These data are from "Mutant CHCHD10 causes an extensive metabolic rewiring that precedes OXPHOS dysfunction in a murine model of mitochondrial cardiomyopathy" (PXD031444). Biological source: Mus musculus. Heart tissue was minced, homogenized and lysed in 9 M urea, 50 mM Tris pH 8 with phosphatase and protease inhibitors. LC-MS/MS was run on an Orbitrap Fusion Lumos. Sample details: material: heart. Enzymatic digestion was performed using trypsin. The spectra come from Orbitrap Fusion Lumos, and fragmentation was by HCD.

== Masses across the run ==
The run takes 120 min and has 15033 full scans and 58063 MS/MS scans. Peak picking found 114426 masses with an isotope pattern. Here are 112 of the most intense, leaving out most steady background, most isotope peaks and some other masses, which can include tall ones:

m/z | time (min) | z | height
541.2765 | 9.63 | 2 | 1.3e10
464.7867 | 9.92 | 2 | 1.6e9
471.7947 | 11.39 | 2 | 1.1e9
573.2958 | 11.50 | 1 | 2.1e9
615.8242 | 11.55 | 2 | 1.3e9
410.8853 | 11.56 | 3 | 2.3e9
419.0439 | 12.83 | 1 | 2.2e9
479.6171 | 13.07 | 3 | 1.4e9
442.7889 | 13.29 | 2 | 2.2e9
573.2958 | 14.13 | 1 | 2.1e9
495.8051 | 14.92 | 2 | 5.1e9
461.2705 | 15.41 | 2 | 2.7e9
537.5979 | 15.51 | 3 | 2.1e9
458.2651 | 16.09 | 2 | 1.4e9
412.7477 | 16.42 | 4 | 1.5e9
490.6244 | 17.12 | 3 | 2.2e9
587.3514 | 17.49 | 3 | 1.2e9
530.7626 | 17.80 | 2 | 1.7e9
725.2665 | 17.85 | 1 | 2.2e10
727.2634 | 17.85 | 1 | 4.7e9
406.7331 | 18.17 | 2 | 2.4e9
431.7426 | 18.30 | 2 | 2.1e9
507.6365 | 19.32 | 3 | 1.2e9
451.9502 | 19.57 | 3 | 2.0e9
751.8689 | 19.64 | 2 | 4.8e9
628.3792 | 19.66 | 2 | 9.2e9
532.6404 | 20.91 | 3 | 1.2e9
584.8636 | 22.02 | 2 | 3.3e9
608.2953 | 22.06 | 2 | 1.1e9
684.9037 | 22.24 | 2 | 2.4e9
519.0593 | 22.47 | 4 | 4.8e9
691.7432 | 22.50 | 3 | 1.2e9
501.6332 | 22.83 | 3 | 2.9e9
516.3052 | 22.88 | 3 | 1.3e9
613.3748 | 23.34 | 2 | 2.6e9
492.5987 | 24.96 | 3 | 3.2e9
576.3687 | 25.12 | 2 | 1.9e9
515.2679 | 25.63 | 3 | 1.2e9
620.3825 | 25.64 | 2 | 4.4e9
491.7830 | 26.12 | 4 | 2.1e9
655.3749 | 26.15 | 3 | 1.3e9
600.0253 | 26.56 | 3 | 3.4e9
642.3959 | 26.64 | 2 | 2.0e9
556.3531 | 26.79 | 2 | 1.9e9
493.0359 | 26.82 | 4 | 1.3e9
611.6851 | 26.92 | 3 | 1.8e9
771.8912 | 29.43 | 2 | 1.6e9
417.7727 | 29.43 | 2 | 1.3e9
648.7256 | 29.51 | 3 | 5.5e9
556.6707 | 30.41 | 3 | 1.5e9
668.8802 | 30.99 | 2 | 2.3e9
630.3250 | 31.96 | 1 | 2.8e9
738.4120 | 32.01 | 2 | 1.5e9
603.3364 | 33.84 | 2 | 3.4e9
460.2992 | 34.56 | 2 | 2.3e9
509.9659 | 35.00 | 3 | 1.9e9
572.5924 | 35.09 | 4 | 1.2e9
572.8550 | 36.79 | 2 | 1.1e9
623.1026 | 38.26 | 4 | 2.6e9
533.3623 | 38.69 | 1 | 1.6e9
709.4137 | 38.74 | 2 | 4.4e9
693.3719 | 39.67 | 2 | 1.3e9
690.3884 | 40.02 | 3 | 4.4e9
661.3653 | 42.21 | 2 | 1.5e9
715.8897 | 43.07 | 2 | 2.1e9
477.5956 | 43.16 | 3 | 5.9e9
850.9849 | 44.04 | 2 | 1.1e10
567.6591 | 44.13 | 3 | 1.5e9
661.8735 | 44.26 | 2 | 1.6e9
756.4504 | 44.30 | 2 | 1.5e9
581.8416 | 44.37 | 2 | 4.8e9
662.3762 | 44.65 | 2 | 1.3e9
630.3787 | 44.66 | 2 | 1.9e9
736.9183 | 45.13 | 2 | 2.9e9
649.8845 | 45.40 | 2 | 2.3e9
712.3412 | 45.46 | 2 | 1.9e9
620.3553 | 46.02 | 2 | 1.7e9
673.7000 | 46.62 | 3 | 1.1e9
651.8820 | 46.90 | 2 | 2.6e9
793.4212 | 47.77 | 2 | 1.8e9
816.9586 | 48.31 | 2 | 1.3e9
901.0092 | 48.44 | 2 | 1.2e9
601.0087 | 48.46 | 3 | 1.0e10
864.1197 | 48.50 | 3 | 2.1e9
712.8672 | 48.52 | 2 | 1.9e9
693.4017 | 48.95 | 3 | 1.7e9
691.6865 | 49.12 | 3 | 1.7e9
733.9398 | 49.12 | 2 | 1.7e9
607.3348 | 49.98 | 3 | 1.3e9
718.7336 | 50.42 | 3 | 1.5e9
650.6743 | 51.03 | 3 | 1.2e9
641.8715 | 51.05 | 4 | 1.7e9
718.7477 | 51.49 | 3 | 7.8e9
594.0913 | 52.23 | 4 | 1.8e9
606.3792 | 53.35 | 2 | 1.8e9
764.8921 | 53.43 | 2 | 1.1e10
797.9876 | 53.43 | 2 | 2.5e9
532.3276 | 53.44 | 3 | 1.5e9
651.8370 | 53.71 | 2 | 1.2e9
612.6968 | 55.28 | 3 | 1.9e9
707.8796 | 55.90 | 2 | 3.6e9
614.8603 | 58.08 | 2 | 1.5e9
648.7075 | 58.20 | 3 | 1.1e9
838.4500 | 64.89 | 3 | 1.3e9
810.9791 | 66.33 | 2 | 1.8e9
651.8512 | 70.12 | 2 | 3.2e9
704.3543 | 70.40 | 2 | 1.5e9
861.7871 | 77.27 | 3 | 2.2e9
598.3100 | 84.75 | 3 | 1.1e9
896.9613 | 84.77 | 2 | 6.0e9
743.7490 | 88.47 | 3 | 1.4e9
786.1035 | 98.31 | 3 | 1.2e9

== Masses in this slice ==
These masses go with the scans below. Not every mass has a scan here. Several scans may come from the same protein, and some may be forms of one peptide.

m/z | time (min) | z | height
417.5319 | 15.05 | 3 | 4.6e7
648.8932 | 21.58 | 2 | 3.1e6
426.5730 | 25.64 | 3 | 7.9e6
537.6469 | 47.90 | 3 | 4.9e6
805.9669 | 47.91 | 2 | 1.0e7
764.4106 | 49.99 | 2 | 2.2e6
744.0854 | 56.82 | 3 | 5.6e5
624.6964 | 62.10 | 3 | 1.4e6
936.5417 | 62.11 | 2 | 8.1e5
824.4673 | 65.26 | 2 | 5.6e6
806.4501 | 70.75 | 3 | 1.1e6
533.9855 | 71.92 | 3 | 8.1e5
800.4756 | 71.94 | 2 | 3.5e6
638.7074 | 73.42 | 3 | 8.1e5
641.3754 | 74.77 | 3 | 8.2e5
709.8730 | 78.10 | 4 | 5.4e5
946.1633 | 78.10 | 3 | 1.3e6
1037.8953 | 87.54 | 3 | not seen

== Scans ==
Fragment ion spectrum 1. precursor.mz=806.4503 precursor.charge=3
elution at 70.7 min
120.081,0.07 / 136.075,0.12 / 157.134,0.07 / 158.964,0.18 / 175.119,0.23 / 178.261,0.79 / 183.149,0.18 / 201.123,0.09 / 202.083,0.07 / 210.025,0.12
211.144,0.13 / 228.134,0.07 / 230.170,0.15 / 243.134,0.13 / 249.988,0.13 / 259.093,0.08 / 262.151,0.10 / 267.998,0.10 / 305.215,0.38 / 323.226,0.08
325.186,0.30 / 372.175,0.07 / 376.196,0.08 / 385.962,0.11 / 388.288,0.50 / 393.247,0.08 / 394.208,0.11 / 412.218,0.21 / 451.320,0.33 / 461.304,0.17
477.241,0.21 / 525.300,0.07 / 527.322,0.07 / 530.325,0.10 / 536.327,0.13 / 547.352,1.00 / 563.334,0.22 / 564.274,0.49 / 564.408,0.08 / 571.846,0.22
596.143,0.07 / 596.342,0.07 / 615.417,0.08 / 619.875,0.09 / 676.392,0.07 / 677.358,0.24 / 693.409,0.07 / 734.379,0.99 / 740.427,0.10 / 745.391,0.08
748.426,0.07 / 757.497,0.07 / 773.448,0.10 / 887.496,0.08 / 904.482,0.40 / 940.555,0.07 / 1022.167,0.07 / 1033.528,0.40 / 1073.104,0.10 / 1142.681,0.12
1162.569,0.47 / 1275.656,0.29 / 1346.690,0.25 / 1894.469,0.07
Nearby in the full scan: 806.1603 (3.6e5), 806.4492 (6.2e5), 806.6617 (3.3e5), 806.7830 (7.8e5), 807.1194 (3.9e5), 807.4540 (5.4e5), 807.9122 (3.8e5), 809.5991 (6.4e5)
Candidates:
1. NK[TMTpro]PLNSLALEEVAGLSSQSR (very high, 99%)
Protein: Protein prune homolog 2 (Prune2, Q52KR3)
Labelled peaks: y1 = 175.12, int. PL-CO = 183.15, int. SL = 201.12, int. NS = 202.08, int. PL = 211.14, int. LN = 228.13, int. LE = 243.13, int. EE = 259.09, y2 = 262.15, tag ion = 305.22, int. PLN = 325.19, int. LEE = 372.18, y8-H2O++ = 394.21, int. PLNS = 412.22, y4 = 477.24, int. PLNSL = 525.30, b7-H2O++ = 527.32, b2-NH3 = 530.33, b7++ = 536.33, b2 = 547.35, b8-NH3++ = 563.33, y5 = 564.27, b8++ = 571.85, int. PLNSLA = 596.34, b9-NH3++ = 619.88, y6 = 677.36, y7 = 734.38, b11-H2O++ = 748.43, y9 = 904.48, b6-H2O = 940.56, y10 = 1033.53, b8 = 1142.68, y11 = 1162.57, y12 = 1275.66, y13 = 1346.69

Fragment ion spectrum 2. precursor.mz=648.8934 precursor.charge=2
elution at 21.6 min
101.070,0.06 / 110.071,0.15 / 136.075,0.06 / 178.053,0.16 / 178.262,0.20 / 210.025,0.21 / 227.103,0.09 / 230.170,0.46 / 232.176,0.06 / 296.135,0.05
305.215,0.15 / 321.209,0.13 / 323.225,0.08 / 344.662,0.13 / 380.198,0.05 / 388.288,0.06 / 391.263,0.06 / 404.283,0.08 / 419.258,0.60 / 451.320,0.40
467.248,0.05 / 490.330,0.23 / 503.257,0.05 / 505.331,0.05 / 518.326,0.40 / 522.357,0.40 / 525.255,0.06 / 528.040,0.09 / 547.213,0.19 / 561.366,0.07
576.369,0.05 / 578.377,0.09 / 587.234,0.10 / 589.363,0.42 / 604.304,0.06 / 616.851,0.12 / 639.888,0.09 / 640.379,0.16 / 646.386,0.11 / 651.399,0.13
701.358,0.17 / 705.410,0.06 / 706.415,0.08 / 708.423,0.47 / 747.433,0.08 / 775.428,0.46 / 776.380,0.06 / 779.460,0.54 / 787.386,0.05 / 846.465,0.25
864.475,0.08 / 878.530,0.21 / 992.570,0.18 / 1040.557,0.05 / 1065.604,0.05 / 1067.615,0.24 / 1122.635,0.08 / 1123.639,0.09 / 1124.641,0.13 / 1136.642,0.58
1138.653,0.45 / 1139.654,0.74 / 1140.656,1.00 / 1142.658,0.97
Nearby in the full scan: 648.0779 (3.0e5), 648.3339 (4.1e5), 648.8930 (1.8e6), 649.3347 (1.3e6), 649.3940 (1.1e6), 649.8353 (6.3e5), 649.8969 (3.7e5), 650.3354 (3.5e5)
Candidates:
1. [TMTpro]-NVAGEAK[TMTpro] (very high, 99%)
Protein: Peroxidasin homolog (Pxdn, Q3UQ28)
Labelled peaks: tag ion = 305.22, a1 = 391.26, b1 = 419.26, y1 = 451.32, a2 = 490.33, y2-NH3 = 505.33, b2 = 518.33, y2 = 522.36, a3 = 561.37, b3 = 589.36, parent-H2O++ = 639.89, parent-NH3++ = 640.38, b4 = 646.39, y3 = 651.40, y4 = 708.42, a5 = 747.43, b5 = 775.43, y5 = 779.46, b6 = 846.47, y6 = 878.53

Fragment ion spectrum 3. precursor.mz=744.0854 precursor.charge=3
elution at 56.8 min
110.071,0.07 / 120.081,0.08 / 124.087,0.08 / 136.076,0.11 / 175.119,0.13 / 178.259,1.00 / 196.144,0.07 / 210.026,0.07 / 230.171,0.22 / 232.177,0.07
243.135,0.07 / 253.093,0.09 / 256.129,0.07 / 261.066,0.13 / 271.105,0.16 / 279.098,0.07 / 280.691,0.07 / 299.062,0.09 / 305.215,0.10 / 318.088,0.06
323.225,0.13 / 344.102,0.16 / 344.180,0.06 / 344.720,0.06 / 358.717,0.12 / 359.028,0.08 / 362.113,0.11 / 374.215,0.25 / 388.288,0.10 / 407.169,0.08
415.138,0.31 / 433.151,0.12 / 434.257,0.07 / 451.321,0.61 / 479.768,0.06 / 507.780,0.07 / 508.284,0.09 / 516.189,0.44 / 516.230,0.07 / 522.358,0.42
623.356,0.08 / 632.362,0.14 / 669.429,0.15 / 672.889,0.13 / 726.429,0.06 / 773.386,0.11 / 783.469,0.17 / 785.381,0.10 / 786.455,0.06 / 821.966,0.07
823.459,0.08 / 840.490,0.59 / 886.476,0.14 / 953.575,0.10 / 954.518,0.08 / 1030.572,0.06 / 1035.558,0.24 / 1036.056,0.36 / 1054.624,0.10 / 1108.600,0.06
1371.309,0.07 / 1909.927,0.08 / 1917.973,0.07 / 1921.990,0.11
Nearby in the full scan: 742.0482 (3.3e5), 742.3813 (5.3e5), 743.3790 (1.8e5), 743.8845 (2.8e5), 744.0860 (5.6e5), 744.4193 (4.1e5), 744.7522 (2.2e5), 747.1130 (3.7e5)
Candidates:
1. [TMTpro]-EK[TMTpro]EYSVLNAVDQAR (high, 90%)
Protein: Utrophin (Utrn, E9Q6R7)
Labelled peaks: Y immonium = 136.08, y1 = 175.12, tag ion = 305.22, y3 = 374.22, b1 = 434.26, b5++ = 623.36, b6++ = 672.89, y7 = 773.39, b8++ = 786.46, b9++ = 821.97, y8 = 886.48

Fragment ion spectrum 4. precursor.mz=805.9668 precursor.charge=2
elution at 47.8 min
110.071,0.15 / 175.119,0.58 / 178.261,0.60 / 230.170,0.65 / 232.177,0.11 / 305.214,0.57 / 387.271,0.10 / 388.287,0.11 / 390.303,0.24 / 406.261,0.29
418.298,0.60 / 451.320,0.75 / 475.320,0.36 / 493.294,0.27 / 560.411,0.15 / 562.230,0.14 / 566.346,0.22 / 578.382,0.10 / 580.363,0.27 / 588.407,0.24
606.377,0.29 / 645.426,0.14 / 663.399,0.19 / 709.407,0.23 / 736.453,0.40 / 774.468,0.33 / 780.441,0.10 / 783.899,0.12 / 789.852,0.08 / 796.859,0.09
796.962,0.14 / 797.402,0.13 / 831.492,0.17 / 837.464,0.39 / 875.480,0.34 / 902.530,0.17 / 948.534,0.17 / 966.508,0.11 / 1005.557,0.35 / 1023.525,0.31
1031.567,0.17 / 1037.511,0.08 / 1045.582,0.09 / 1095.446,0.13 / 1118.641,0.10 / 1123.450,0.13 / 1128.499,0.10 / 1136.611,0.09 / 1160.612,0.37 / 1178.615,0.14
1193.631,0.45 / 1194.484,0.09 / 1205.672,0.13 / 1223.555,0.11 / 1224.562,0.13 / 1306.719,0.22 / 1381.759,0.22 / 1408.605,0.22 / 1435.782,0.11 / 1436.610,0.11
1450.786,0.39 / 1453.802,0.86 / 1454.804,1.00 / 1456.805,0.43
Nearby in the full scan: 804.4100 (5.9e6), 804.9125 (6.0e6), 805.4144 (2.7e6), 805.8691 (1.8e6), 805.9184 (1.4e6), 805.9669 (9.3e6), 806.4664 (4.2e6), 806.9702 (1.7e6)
Candidates:
1. [TMTpro]-LGLGEGAEEK[TMTpro] (very high, 99%)
Protein: Regulator of chromosome condensation (Rcc1, Q8VE37)
Labelled peaks: tag ion = 305.21, a1 = 390.30, b1 = 418.30, y1 = 451.32, b2 = 475.32, a3 = 560.41, y2 = 580.36, b3 = 588.41, b4 = 645.43, y3 = 709.41, b5 = 774.47, y4 = 780.44, parent-H2O++ = 796.96, b6 = 831.49, y5 = 837.46, b7 = 902.53, y6 = 966.51, y7 = 1023.53, b8 = 1031.57, y8 = 1136.61, b9 = 1160.61, y9 = 1193.63

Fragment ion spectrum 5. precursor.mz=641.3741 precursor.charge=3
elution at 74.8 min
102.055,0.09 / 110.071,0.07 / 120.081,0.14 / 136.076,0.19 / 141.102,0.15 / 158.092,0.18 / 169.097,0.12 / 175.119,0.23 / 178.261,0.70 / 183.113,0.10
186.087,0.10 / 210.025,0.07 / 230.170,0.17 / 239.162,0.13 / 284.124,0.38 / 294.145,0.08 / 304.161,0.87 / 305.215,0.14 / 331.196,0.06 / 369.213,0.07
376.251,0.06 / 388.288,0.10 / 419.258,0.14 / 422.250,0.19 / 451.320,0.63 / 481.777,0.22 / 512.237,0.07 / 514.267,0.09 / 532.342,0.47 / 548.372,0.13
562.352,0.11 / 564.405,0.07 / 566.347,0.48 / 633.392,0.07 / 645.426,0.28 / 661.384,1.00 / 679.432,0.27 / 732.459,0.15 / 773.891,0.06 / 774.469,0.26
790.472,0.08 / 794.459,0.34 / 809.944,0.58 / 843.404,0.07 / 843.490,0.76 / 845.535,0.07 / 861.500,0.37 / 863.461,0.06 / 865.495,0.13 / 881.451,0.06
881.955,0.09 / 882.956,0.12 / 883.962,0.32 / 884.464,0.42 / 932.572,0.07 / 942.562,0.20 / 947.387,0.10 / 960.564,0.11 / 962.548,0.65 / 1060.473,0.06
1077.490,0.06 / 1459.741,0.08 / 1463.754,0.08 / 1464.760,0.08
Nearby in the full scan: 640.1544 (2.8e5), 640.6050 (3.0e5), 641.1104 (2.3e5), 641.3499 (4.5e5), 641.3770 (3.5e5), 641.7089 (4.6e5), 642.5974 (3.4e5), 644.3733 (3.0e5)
Candidates:
1. [TMTpro]-GGLEISVPADLDK[TMTpro] (very high, 99%)
Protein: Utrophin (Utrn, E9Q6R7)
Labelled peaks: E immonium = 102.06, int. PA-CO = 141.10, int. PA = 169.10, int. PAD = 284.12, tag ion = 305.22, b2 = 419.26, y1 = 451.32, y6++ = 481.78, int. PADLD = 512.24, b3 = 532.34, y2 = 566.35, a4 = 633.39, b4 = 661.38, y3 = 679.43, b5 = 774.47, y4 = 794.46, b6-H2O = 843.49, b6 = 861.50, y5 = 865.50, a7 = 932.57, b7-H2O = 942.56, b7 = 960.56, y6 = 962.55

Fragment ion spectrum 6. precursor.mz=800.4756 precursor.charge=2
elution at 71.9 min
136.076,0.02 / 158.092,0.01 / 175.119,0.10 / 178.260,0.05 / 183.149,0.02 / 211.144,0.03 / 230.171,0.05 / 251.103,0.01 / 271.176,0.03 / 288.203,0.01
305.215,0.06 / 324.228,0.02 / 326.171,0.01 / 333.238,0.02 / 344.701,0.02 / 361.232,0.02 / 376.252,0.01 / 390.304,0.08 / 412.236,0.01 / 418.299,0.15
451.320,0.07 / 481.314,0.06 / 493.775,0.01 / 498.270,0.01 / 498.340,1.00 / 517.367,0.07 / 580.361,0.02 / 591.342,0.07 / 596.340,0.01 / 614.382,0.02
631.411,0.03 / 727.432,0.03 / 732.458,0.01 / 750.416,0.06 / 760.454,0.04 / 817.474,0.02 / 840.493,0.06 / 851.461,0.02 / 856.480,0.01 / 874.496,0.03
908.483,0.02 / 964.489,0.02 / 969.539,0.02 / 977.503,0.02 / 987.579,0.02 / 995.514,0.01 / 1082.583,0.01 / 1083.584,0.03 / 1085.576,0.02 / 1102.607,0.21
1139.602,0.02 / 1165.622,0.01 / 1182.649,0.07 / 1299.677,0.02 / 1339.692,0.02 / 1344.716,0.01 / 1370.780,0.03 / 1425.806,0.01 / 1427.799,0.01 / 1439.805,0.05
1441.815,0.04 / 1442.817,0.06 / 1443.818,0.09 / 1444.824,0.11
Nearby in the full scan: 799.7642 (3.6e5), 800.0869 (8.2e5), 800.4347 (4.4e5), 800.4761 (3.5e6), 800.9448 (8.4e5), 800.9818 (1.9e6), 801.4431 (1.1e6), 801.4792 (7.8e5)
Candidates:
1. [TMTpro]-IVNEGGIDPLLR (very high, 99%)
Protein: Peroxidasin homolog (Pxdn, Q3UQ28)
Labelled peaks: y1-NH3 = 158.09, y1 = 175.12, int. PL-CO = 183.15, int. PL = 211.14, y2-NH3 = 271.18, y2 = 288.20, tag ion = 305.22, int. PLL = 324.23, int. IDP = 326.17, a1 = 390.30, y8-NH3++ = 412.24, b1 = 418.30, y4-NH3 = 481.31, y4 = 498.34, b2 = 517.37, y5-NH3 = 596.34, b3-NH3 = 614.38, b3 = 631.41, a4 = 732.46, b4 = 760.45, b5 = 817.47, y8 = 840.49, b6-H2O = 856.48, b6 = 874.50, y9 = 969.54, b7 = 987.58, y10 = 1083.58, b8-NH3 = 1085.58, b8 = 1102.61, y11-NH3 = 1165.62, y11 = 1182.65
Further peaks fit a co-eluting peptide: [TMTpro]-ATGGPYGSLGVDYEFEK[TMTpro], charge 3, m/z 800.09; its peaks: y1 = 451.32, y2 = 580.36, b4 = 591.34, y3 = 727.43, b6 = 851.46, b7 = 908.48, b8 = 995.51

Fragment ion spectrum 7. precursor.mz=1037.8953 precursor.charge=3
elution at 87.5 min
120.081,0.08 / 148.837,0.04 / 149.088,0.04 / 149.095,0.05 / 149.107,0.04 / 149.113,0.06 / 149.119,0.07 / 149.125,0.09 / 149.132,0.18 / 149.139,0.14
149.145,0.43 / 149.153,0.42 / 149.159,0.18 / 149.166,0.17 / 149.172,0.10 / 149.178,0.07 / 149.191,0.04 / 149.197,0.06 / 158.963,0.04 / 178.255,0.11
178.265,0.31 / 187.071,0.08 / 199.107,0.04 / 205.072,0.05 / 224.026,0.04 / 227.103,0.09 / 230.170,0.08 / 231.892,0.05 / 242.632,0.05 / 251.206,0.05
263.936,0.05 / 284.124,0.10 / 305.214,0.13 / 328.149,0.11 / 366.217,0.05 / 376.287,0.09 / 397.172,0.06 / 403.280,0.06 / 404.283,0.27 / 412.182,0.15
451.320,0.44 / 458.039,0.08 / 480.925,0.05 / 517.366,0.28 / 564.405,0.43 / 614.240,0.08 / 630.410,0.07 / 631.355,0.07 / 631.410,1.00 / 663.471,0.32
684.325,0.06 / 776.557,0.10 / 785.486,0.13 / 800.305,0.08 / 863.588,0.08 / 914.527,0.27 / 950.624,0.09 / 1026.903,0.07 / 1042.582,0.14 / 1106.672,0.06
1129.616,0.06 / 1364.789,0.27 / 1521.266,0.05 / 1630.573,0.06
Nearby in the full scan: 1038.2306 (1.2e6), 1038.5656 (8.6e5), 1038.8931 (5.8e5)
Candidates:
1. [TMTpro]-VINPGEQSDGELGFPETSSSLVLK[TMTpro] (very high, 99%)
Protein: Protein prune homolog 2 (Prune2, Q52KR3)
Labelled peaks: F immonium = 120.08, int. GE = 187.07, int. PE-CO = 199.11, int. PE = 227.10, int. PGE = 284.12, tag ion = 305.21, int. PET = 328.15, a1 = 376.29, b1 = 404.28, int. PGEQ = 412.18, y1 = 451.32, b2 = 517.37, y2 = 564.41, int. PGEQSD = 614.24, b3 = 631.41, y3 = 663.47, y4 = 776.56, b5 = 785.49, y5 = 863.59, b6 = 914.53, y6 = 950.62, b7 = 1042.58, b8 = 1129.62, y10 = 1364.79

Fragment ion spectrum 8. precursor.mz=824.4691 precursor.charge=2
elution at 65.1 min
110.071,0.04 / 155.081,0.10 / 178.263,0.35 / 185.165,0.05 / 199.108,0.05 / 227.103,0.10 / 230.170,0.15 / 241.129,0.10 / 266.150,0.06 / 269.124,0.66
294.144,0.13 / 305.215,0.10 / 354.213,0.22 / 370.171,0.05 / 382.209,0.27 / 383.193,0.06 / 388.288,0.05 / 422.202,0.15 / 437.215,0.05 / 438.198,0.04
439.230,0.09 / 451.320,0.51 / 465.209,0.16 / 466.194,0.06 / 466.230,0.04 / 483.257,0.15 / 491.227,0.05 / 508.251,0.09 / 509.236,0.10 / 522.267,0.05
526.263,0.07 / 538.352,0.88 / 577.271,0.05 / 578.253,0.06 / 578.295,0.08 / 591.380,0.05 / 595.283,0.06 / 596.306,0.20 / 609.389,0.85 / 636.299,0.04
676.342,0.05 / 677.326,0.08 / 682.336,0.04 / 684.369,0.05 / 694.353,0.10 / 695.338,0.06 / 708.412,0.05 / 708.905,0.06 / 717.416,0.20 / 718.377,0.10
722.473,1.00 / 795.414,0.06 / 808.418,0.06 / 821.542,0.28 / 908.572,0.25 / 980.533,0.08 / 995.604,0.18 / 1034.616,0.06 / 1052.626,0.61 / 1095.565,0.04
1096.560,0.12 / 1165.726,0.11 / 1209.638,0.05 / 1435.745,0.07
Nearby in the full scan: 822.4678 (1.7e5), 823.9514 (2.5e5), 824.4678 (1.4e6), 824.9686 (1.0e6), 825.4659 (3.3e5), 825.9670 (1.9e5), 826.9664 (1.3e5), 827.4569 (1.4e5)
Candidates:
1. [Acetyl]-ATPGNLGSSVLASK[TMTpro] (very high, 99%)
Protein: Phosphatidylinositol 5-phosphate 4-kinase type-2 alpha (Pip4k2a, O70172)
Labelled peaks: int. PG = 155.08, int. TP = 199.11, int. PGN = 269.12, b3-H2O = 294.14, tag ion = 305.22, int. TPGN = 370.17, int. PGNL = 382.21, int. PGNLG = 439.23, y1 = 451.32, b5-H2O = 465.21, b5-NH3 = 466.19, int. PGNLGS = 526.26, y2 = 538.35, b6-H2O = 578.30, y3-H2O = 591.38, b6 = 596.31, y3 = 609.39, b7-NH3 = 636.30, y12-H2O++ = 708.41, y12-NH3++ = 708.91, y12++ = 717.42, y4 = 722.47, y5 = 821.54, y6 = 908.57, y7 = 995.60, y8-H2O = 1034.62, y8 = 1052.63

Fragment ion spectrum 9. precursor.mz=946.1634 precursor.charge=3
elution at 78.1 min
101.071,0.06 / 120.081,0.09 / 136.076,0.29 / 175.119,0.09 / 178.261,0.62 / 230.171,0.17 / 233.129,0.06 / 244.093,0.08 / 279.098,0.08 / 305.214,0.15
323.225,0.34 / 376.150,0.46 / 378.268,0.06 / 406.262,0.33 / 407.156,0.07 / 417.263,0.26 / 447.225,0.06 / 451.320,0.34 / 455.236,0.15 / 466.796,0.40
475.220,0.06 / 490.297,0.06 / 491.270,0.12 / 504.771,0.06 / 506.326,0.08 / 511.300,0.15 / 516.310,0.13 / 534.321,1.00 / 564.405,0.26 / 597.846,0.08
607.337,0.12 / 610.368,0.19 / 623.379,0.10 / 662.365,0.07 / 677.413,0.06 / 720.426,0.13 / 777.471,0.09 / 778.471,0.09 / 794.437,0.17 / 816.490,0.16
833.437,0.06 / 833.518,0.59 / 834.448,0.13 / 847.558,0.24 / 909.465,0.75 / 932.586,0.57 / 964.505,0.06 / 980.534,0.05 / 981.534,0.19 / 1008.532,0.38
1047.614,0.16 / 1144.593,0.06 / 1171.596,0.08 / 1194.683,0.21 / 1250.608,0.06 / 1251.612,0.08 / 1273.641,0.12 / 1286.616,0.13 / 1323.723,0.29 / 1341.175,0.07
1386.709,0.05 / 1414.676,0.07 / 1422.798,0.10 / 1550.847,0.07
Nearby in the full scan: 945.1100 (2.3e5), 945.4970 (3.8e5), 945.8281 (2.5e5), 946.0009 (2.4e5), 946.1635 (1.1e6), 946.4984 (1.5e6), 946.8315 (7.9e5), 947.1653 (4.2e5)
Candidates:
1. [TMTpro]-STNINFYEISSDENAPSVIK[TMTpro] (high, 90%)
Protein: Integrin alpha-2 (Itga2, Q62469)
Labelled peaks: F immonium = 120.08, Y immonium = 136.08, tag ion = 305.21, y1 = 451.32, y2 = 564.41, b3 = 607.34, b4 = 720.43, y5 = 847.56, b6-NH3 = 964.51, b6 = 981.53, b7 = 1144.59, b8 = 1273.64

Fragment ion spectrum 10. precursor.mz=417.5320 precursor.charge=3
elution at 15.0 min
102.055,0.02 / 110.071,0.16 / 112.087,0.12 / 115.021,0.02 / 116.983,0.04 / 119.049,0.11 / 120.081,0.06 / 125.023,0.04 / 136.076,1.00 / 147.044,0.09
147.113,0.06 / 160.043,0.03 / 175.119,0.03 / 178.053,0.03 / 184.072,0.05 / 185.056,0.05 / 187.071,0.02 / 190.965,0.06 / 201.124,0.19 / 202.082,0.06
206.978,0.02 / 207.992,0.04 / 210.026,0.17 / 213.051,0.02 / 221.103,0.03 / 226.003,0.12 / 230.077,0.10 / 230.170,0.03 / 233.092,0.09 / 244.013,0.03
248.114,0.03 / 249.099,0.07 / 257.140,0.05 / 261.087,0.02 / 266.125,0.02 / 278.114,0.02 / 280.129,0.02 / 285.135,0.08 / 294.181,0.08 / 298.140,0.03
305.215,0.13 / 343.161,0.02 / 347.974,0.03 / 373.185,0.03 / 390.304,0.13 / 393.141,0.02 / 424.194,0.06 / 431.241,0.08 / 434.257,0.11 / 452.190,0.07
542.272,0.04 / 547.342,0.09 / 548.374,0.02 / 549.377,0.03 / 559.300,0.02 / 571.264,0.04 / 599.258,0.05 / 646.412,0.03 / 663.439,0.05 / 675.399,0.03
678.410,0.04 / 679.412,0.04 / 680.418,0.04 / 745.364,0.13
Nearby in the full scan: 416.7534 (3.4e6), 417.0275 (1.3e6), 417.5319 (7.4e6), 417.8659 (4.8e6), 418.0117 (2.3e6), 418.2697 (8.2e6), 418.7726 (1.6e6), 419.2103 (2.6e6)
Candidates: no confident match

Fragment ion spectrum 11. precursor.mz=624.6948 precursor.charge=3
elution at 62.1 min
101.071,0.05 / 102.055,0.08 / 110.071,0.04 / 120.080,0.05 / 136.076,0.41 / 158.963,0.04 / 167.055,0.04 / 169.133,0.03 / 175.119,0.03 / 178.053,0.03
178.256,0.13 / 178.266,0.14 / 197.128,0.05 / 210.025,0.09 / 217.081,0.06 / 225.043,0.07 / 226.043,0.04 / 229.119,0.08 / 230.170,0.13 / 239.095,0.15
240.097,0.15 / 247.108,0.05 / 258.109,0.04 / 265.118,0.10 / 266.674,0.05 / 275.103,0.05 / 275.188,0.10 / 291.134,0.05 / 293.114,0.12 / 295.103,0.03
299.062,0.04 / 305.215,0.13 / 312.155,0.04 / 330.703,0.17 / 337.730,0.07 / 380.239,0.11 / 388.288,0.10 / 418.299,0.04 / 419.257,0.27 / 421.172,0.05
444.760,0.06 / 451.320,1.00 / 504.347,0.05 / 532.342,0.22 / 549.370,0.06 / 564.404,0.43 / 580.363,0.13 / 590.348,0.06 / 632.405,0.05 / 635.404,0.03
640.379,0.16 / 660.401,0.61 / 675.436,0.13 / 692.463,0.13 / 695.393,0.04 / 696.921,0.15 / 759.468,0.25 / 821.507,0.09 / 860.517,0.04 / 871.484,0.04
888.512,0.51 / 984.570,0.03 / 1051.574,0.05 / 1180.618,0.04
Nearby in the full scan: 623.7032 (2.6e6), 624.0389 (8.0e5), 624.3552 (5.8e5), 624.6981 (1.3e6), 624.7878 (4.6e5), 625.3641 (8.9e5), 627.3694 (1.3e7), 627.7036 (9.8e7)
Candidates:
1. [TMTpro]-NLQVEYEQLK[TMTpro] (very high, 99%)
Protein: Utrophin (Utrn, E9Q6R7)
Labelled peaks: Q immonium = 101.07, E immonium = 102.06, Y immonium = 136.08, int. VE = 229.12, int. EQ-H2O = 240.10, int. EQ = 258.11, int. EY-CO = 265.12, int. EY-H2O = 275.10, int. EY = 293.11, tag ion = 305.22, b1 = 419.26, int. YEQ = 421.17, y1 = 451.32, a2 = 504.35, b2 = 532.34, y2 = 564.40, a3 = 632.41, b3 = 660.40, y3-NH3 = 675.44, y3 = 692.46, b4 = 759.47, y4 = 821.51, a5 = 860.52, b5-NH3 = 871.48, b5 = 888.51, y5 = 984.57, b6 = 1051.57, b7 = 1180.62

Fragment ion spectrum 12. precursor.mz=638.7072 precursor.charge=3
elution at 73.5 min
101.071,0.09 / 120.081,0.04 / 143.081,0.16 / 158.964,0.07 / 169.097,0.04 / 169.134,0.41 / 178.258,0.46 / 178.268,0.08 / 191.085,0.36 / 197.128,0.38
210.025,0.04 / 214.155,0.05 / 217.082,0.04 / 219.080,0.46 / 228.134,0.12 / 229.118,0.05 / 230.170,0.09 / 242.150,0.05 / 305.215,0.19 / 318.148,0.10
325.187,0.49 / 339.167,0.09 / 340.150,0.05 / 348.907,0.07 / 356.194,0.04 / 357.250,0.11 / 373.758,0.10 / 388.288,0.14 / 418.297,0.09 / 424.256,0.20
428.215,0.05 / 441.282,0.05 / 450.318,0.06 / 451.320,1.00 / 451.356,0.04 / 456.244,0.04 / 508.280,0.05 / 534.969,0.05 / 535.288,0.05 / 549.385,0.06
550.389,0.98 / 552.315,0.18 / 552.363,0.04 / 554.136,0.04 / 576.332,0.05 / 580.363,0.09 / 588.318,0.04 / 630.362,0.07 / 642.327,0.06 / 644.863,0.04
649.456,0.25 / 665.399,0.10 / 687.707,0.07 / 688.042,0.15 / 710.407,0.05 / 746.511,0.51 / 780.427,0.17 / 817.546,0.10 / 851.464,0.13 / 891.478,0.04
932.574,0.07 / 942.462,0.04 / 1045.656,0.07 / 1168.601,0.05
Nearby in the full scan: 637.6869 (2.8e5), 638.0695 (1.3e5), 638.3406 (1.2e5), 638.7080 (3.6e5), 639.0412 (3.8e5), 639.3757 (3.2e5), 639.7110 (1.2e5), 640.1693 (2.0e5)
Candidates:
1. SMVPVQVQLDAPVVK[TMTpro] (very high, 99%)
Protein: Regulator of chromosome condensation (Rcc1, Q8VE37)
Labelled peaks: Q immonium = 101.07, int. AP = 169.10, int. VP-CO = 169.13, a2 = 191.09, int. VP = 197.13, int. QL-CO = 214.16, b2 = 219.08, int. VQ = 228.13, int. LD = 229.12, int. QL = 242.15, tag ion = 305.22, b3 = 318.15, int. PVQ = 325.19, int. QVQ = 356.19, y4++ = 373.76, int. VPVQ = 424.26, int. QLDA = 428.22, y1 = 451.32, int. VQLD = 456.24, y2 = 550.39, int. PVQVQ = 552.32, b6 = 642.33, y3 = 649.46, int. PVQVQL = 665.40, y4 = 746.51, y5 = 817.55, y6 = 932.57, y7 = 1045.66, b11 = 1168.60

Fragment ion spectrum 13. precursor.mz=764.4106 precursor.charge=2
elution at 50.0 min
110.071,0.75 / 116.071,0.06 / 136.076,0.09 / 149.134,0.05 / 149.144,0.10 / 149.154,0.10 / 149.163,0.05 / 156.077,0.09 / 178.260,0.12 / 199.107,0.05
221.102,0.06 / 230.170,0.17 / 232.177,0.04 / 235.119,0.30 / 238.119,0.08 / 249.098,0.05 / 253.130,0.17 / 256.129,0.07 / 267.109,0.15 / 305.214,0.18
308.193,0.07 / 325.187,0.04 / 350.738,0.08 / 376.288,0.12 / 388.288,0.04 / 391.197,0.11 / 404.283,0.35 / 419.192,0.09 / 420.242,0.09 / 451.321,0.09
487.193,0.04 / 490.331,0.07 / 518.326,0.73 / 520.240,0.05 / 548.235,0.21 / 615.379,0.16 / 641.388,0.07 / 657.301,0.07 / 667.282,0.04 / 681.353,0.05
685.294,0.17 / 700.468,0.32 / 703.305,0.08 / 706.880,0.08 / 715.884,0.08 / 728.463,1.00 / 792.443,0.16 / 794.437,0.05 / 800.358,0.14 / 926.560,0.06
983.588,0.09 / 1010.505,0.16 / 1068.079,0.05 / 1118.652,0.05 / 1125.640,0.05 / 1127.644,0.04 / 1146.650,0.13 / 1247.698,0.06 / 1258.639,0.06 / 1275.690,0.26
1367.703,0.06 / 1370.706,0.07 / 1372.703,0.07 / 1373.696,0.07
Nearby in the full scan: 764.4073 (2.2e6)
Candidates:
1. [TMTpro]-VNPLPTGYEHP (very high, 99%)
Protein: Cytochrome c oxidase subunit 6A2, mitochondrial (Cox6a2, P43023)
Labelled peaks: H immonium = 110.07, y1 = 116.07, Y immonium = 136.08, int. PT = 199.11, y2-H2O = 235.12, int. PTG-H2O = 238.12, int. EH-H2O = 249.10, y2 = 253.13, int. PTG = 256.13, int. EH = 267.11, tag ion = 305.21, int. NPL = 325.19, a1 = 376.29, b1 = 404.28, int. PTGY = 419.19, int. GYEH = 487.19, a2 = 490.33, b2 = 518.33, int. PTGYE = 548.24, b3 = 615.38, y6-H2O = 685.29, a4 = 700.47, y6 = 703.31, b10++ = 706.88, b4 = 728.46, y7 = 800.36, b6 = 926.56, b7 = 983.59, a8 = 1118.65, b8 = 1146.65, a9 = 1247.70, b9 = 1275.69

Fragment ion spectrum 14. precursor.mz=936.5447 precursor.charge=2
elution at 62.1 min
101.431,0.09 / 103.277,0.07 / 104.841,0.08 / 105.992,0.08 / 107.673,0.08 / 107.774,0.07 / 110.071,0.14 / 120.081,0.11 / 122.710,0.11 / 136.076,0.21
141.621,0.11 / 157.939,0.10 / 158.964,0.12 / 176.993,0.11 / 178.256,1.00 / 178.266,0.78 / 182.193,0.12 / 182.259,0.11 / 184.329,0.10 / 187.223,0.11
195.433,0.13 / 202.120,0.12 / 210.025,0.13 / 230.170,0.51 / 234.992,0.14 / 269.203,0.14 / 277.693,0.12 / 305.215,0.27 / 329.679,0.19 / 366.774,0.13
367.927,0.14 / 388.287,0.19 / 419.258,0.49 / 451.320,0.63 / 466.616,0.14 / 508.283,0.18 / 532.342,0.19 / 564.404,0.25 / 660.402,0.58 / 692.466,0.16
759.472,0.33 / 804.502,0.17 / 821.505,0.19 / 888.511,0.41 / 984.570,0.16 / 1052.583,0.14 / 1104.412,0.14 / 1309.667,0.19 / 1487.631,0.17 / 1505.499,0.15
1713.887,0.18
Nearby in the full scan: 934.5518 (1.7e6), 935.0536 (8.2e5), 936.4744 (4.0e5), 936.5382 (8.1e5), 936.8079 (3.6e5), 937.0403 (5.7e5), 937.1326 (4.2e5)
Same neutral mass as scan 11, at another charge and at about the same time. Shared peaks include that scan's b3, b4, b5, y1, y2, y3, y4 and y5.
Candidates:
1. [TMTpro]-NLQVEYEQLK[TMTpro] (very high, 99%)
Protein: Utrophin (Utrn, E9Q6R7)
Labelled peaks: Y immonium = 136.08, tag ion = 305.22, b1 = 419.26, y1 = 451.32, b2 = 532.34, y2 = 564.40, b3 = 660.40, y3 = 692.47, b4 = 759.47, y4 = 821.51, b5 = 888.51, y5 = 984.57

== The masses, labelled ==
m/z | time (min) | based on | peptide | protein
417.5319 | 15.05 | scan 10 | not assigned | -
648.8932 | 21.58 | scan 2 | [TMTpro]-NVAGEAK[TMTpro] | Pxdn
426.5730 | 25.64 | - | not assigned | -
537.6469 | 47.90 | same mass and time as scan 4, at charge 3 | [TMTpro]-LGLGEGAEEK[TMTpro] | Rcc1
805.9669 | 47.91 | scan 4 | [TMTpro]-LGLGEGAEEK[TMTpro] | Rcc1
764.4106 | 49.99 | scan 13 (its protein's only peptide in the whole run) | [TMTpro]-VNPLPTGYEHP | Cox6a2 (rests on one peptide)
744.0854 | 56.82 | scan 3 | [TMTpro]-EK[TMTpro]EYSVLNAVDQAR | Utrn
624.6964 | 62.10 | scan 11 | [TMTpro]-NLQVEYEQLK[TMTpro] | Utrn
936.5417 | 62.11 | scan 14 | [TMTpro]-NLQVEYEQLK[TMTpro] | Utrn
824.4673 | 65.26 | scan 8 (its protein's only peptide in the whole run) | [Acetyl]-ATPGNLGSSVLASK[TMTpro] | Pip4k2a (rests on one peptide)
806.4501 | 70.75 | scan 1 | NK[TMTpro]PLNSLALEEVAGLSSQSR | Prune2
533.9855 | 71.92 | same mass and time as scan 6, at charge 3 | [TMTpro]-IVNEGGIDPLLR | Pxdn
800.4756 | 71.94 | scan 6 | [TMTpro]-IVNEGGIDPLLR | Pxdn
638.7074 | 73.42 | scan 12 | SMVPVQVQLDAPVVK[TMTpro] | Rcc1
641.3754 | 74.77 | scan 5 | [TMTpro]-GGLEISVPADLDK[TMTpro] | Utrn
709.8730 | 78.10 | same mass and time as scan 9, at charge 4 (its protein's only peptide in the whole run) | [TMTpro]-STNINFYEISSDENAPSVIK[TMTpro] | Itga2 (rests on one peptide)
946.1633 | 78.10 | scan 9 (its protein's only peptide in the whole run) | [TMTpro]-STNINFYEISSDENAPSVIK[TMTpro] | Itga2 (rests on one peptide)
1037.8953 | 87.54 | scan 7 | [TMTpro]-VINPGEQSDGELGFPETSSSLVLK[TMTpro] | Prune2

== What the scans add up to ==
- Scans 1 and 7: 2 peptides of Protein prune homolog 2 (Prune2, Q52KR3). These scans cover residues 127-150 and 2663-2682 of its 3084 residues.
- Scans 2 and 6: 2 peptides of Peroxidasin homolog (Pxdn, Q3UQ28). These scans cover residues 318-324 and 1105-1116 of its 1475 residues.
- Scans 3, 5, 11 and 14: 3 peptides of Utrophin (Utrn, E9Q6R7). These scans cover residues 2219-2231, 2609-2622 and 3274-3283 of its 3430 residues.
- Scans 4 and 12: 2 peptides of Regulator of chromosome condensation (Rcc1, Q8VE37). These scans cover residues 162-176 and 326-335 of its 421 residues.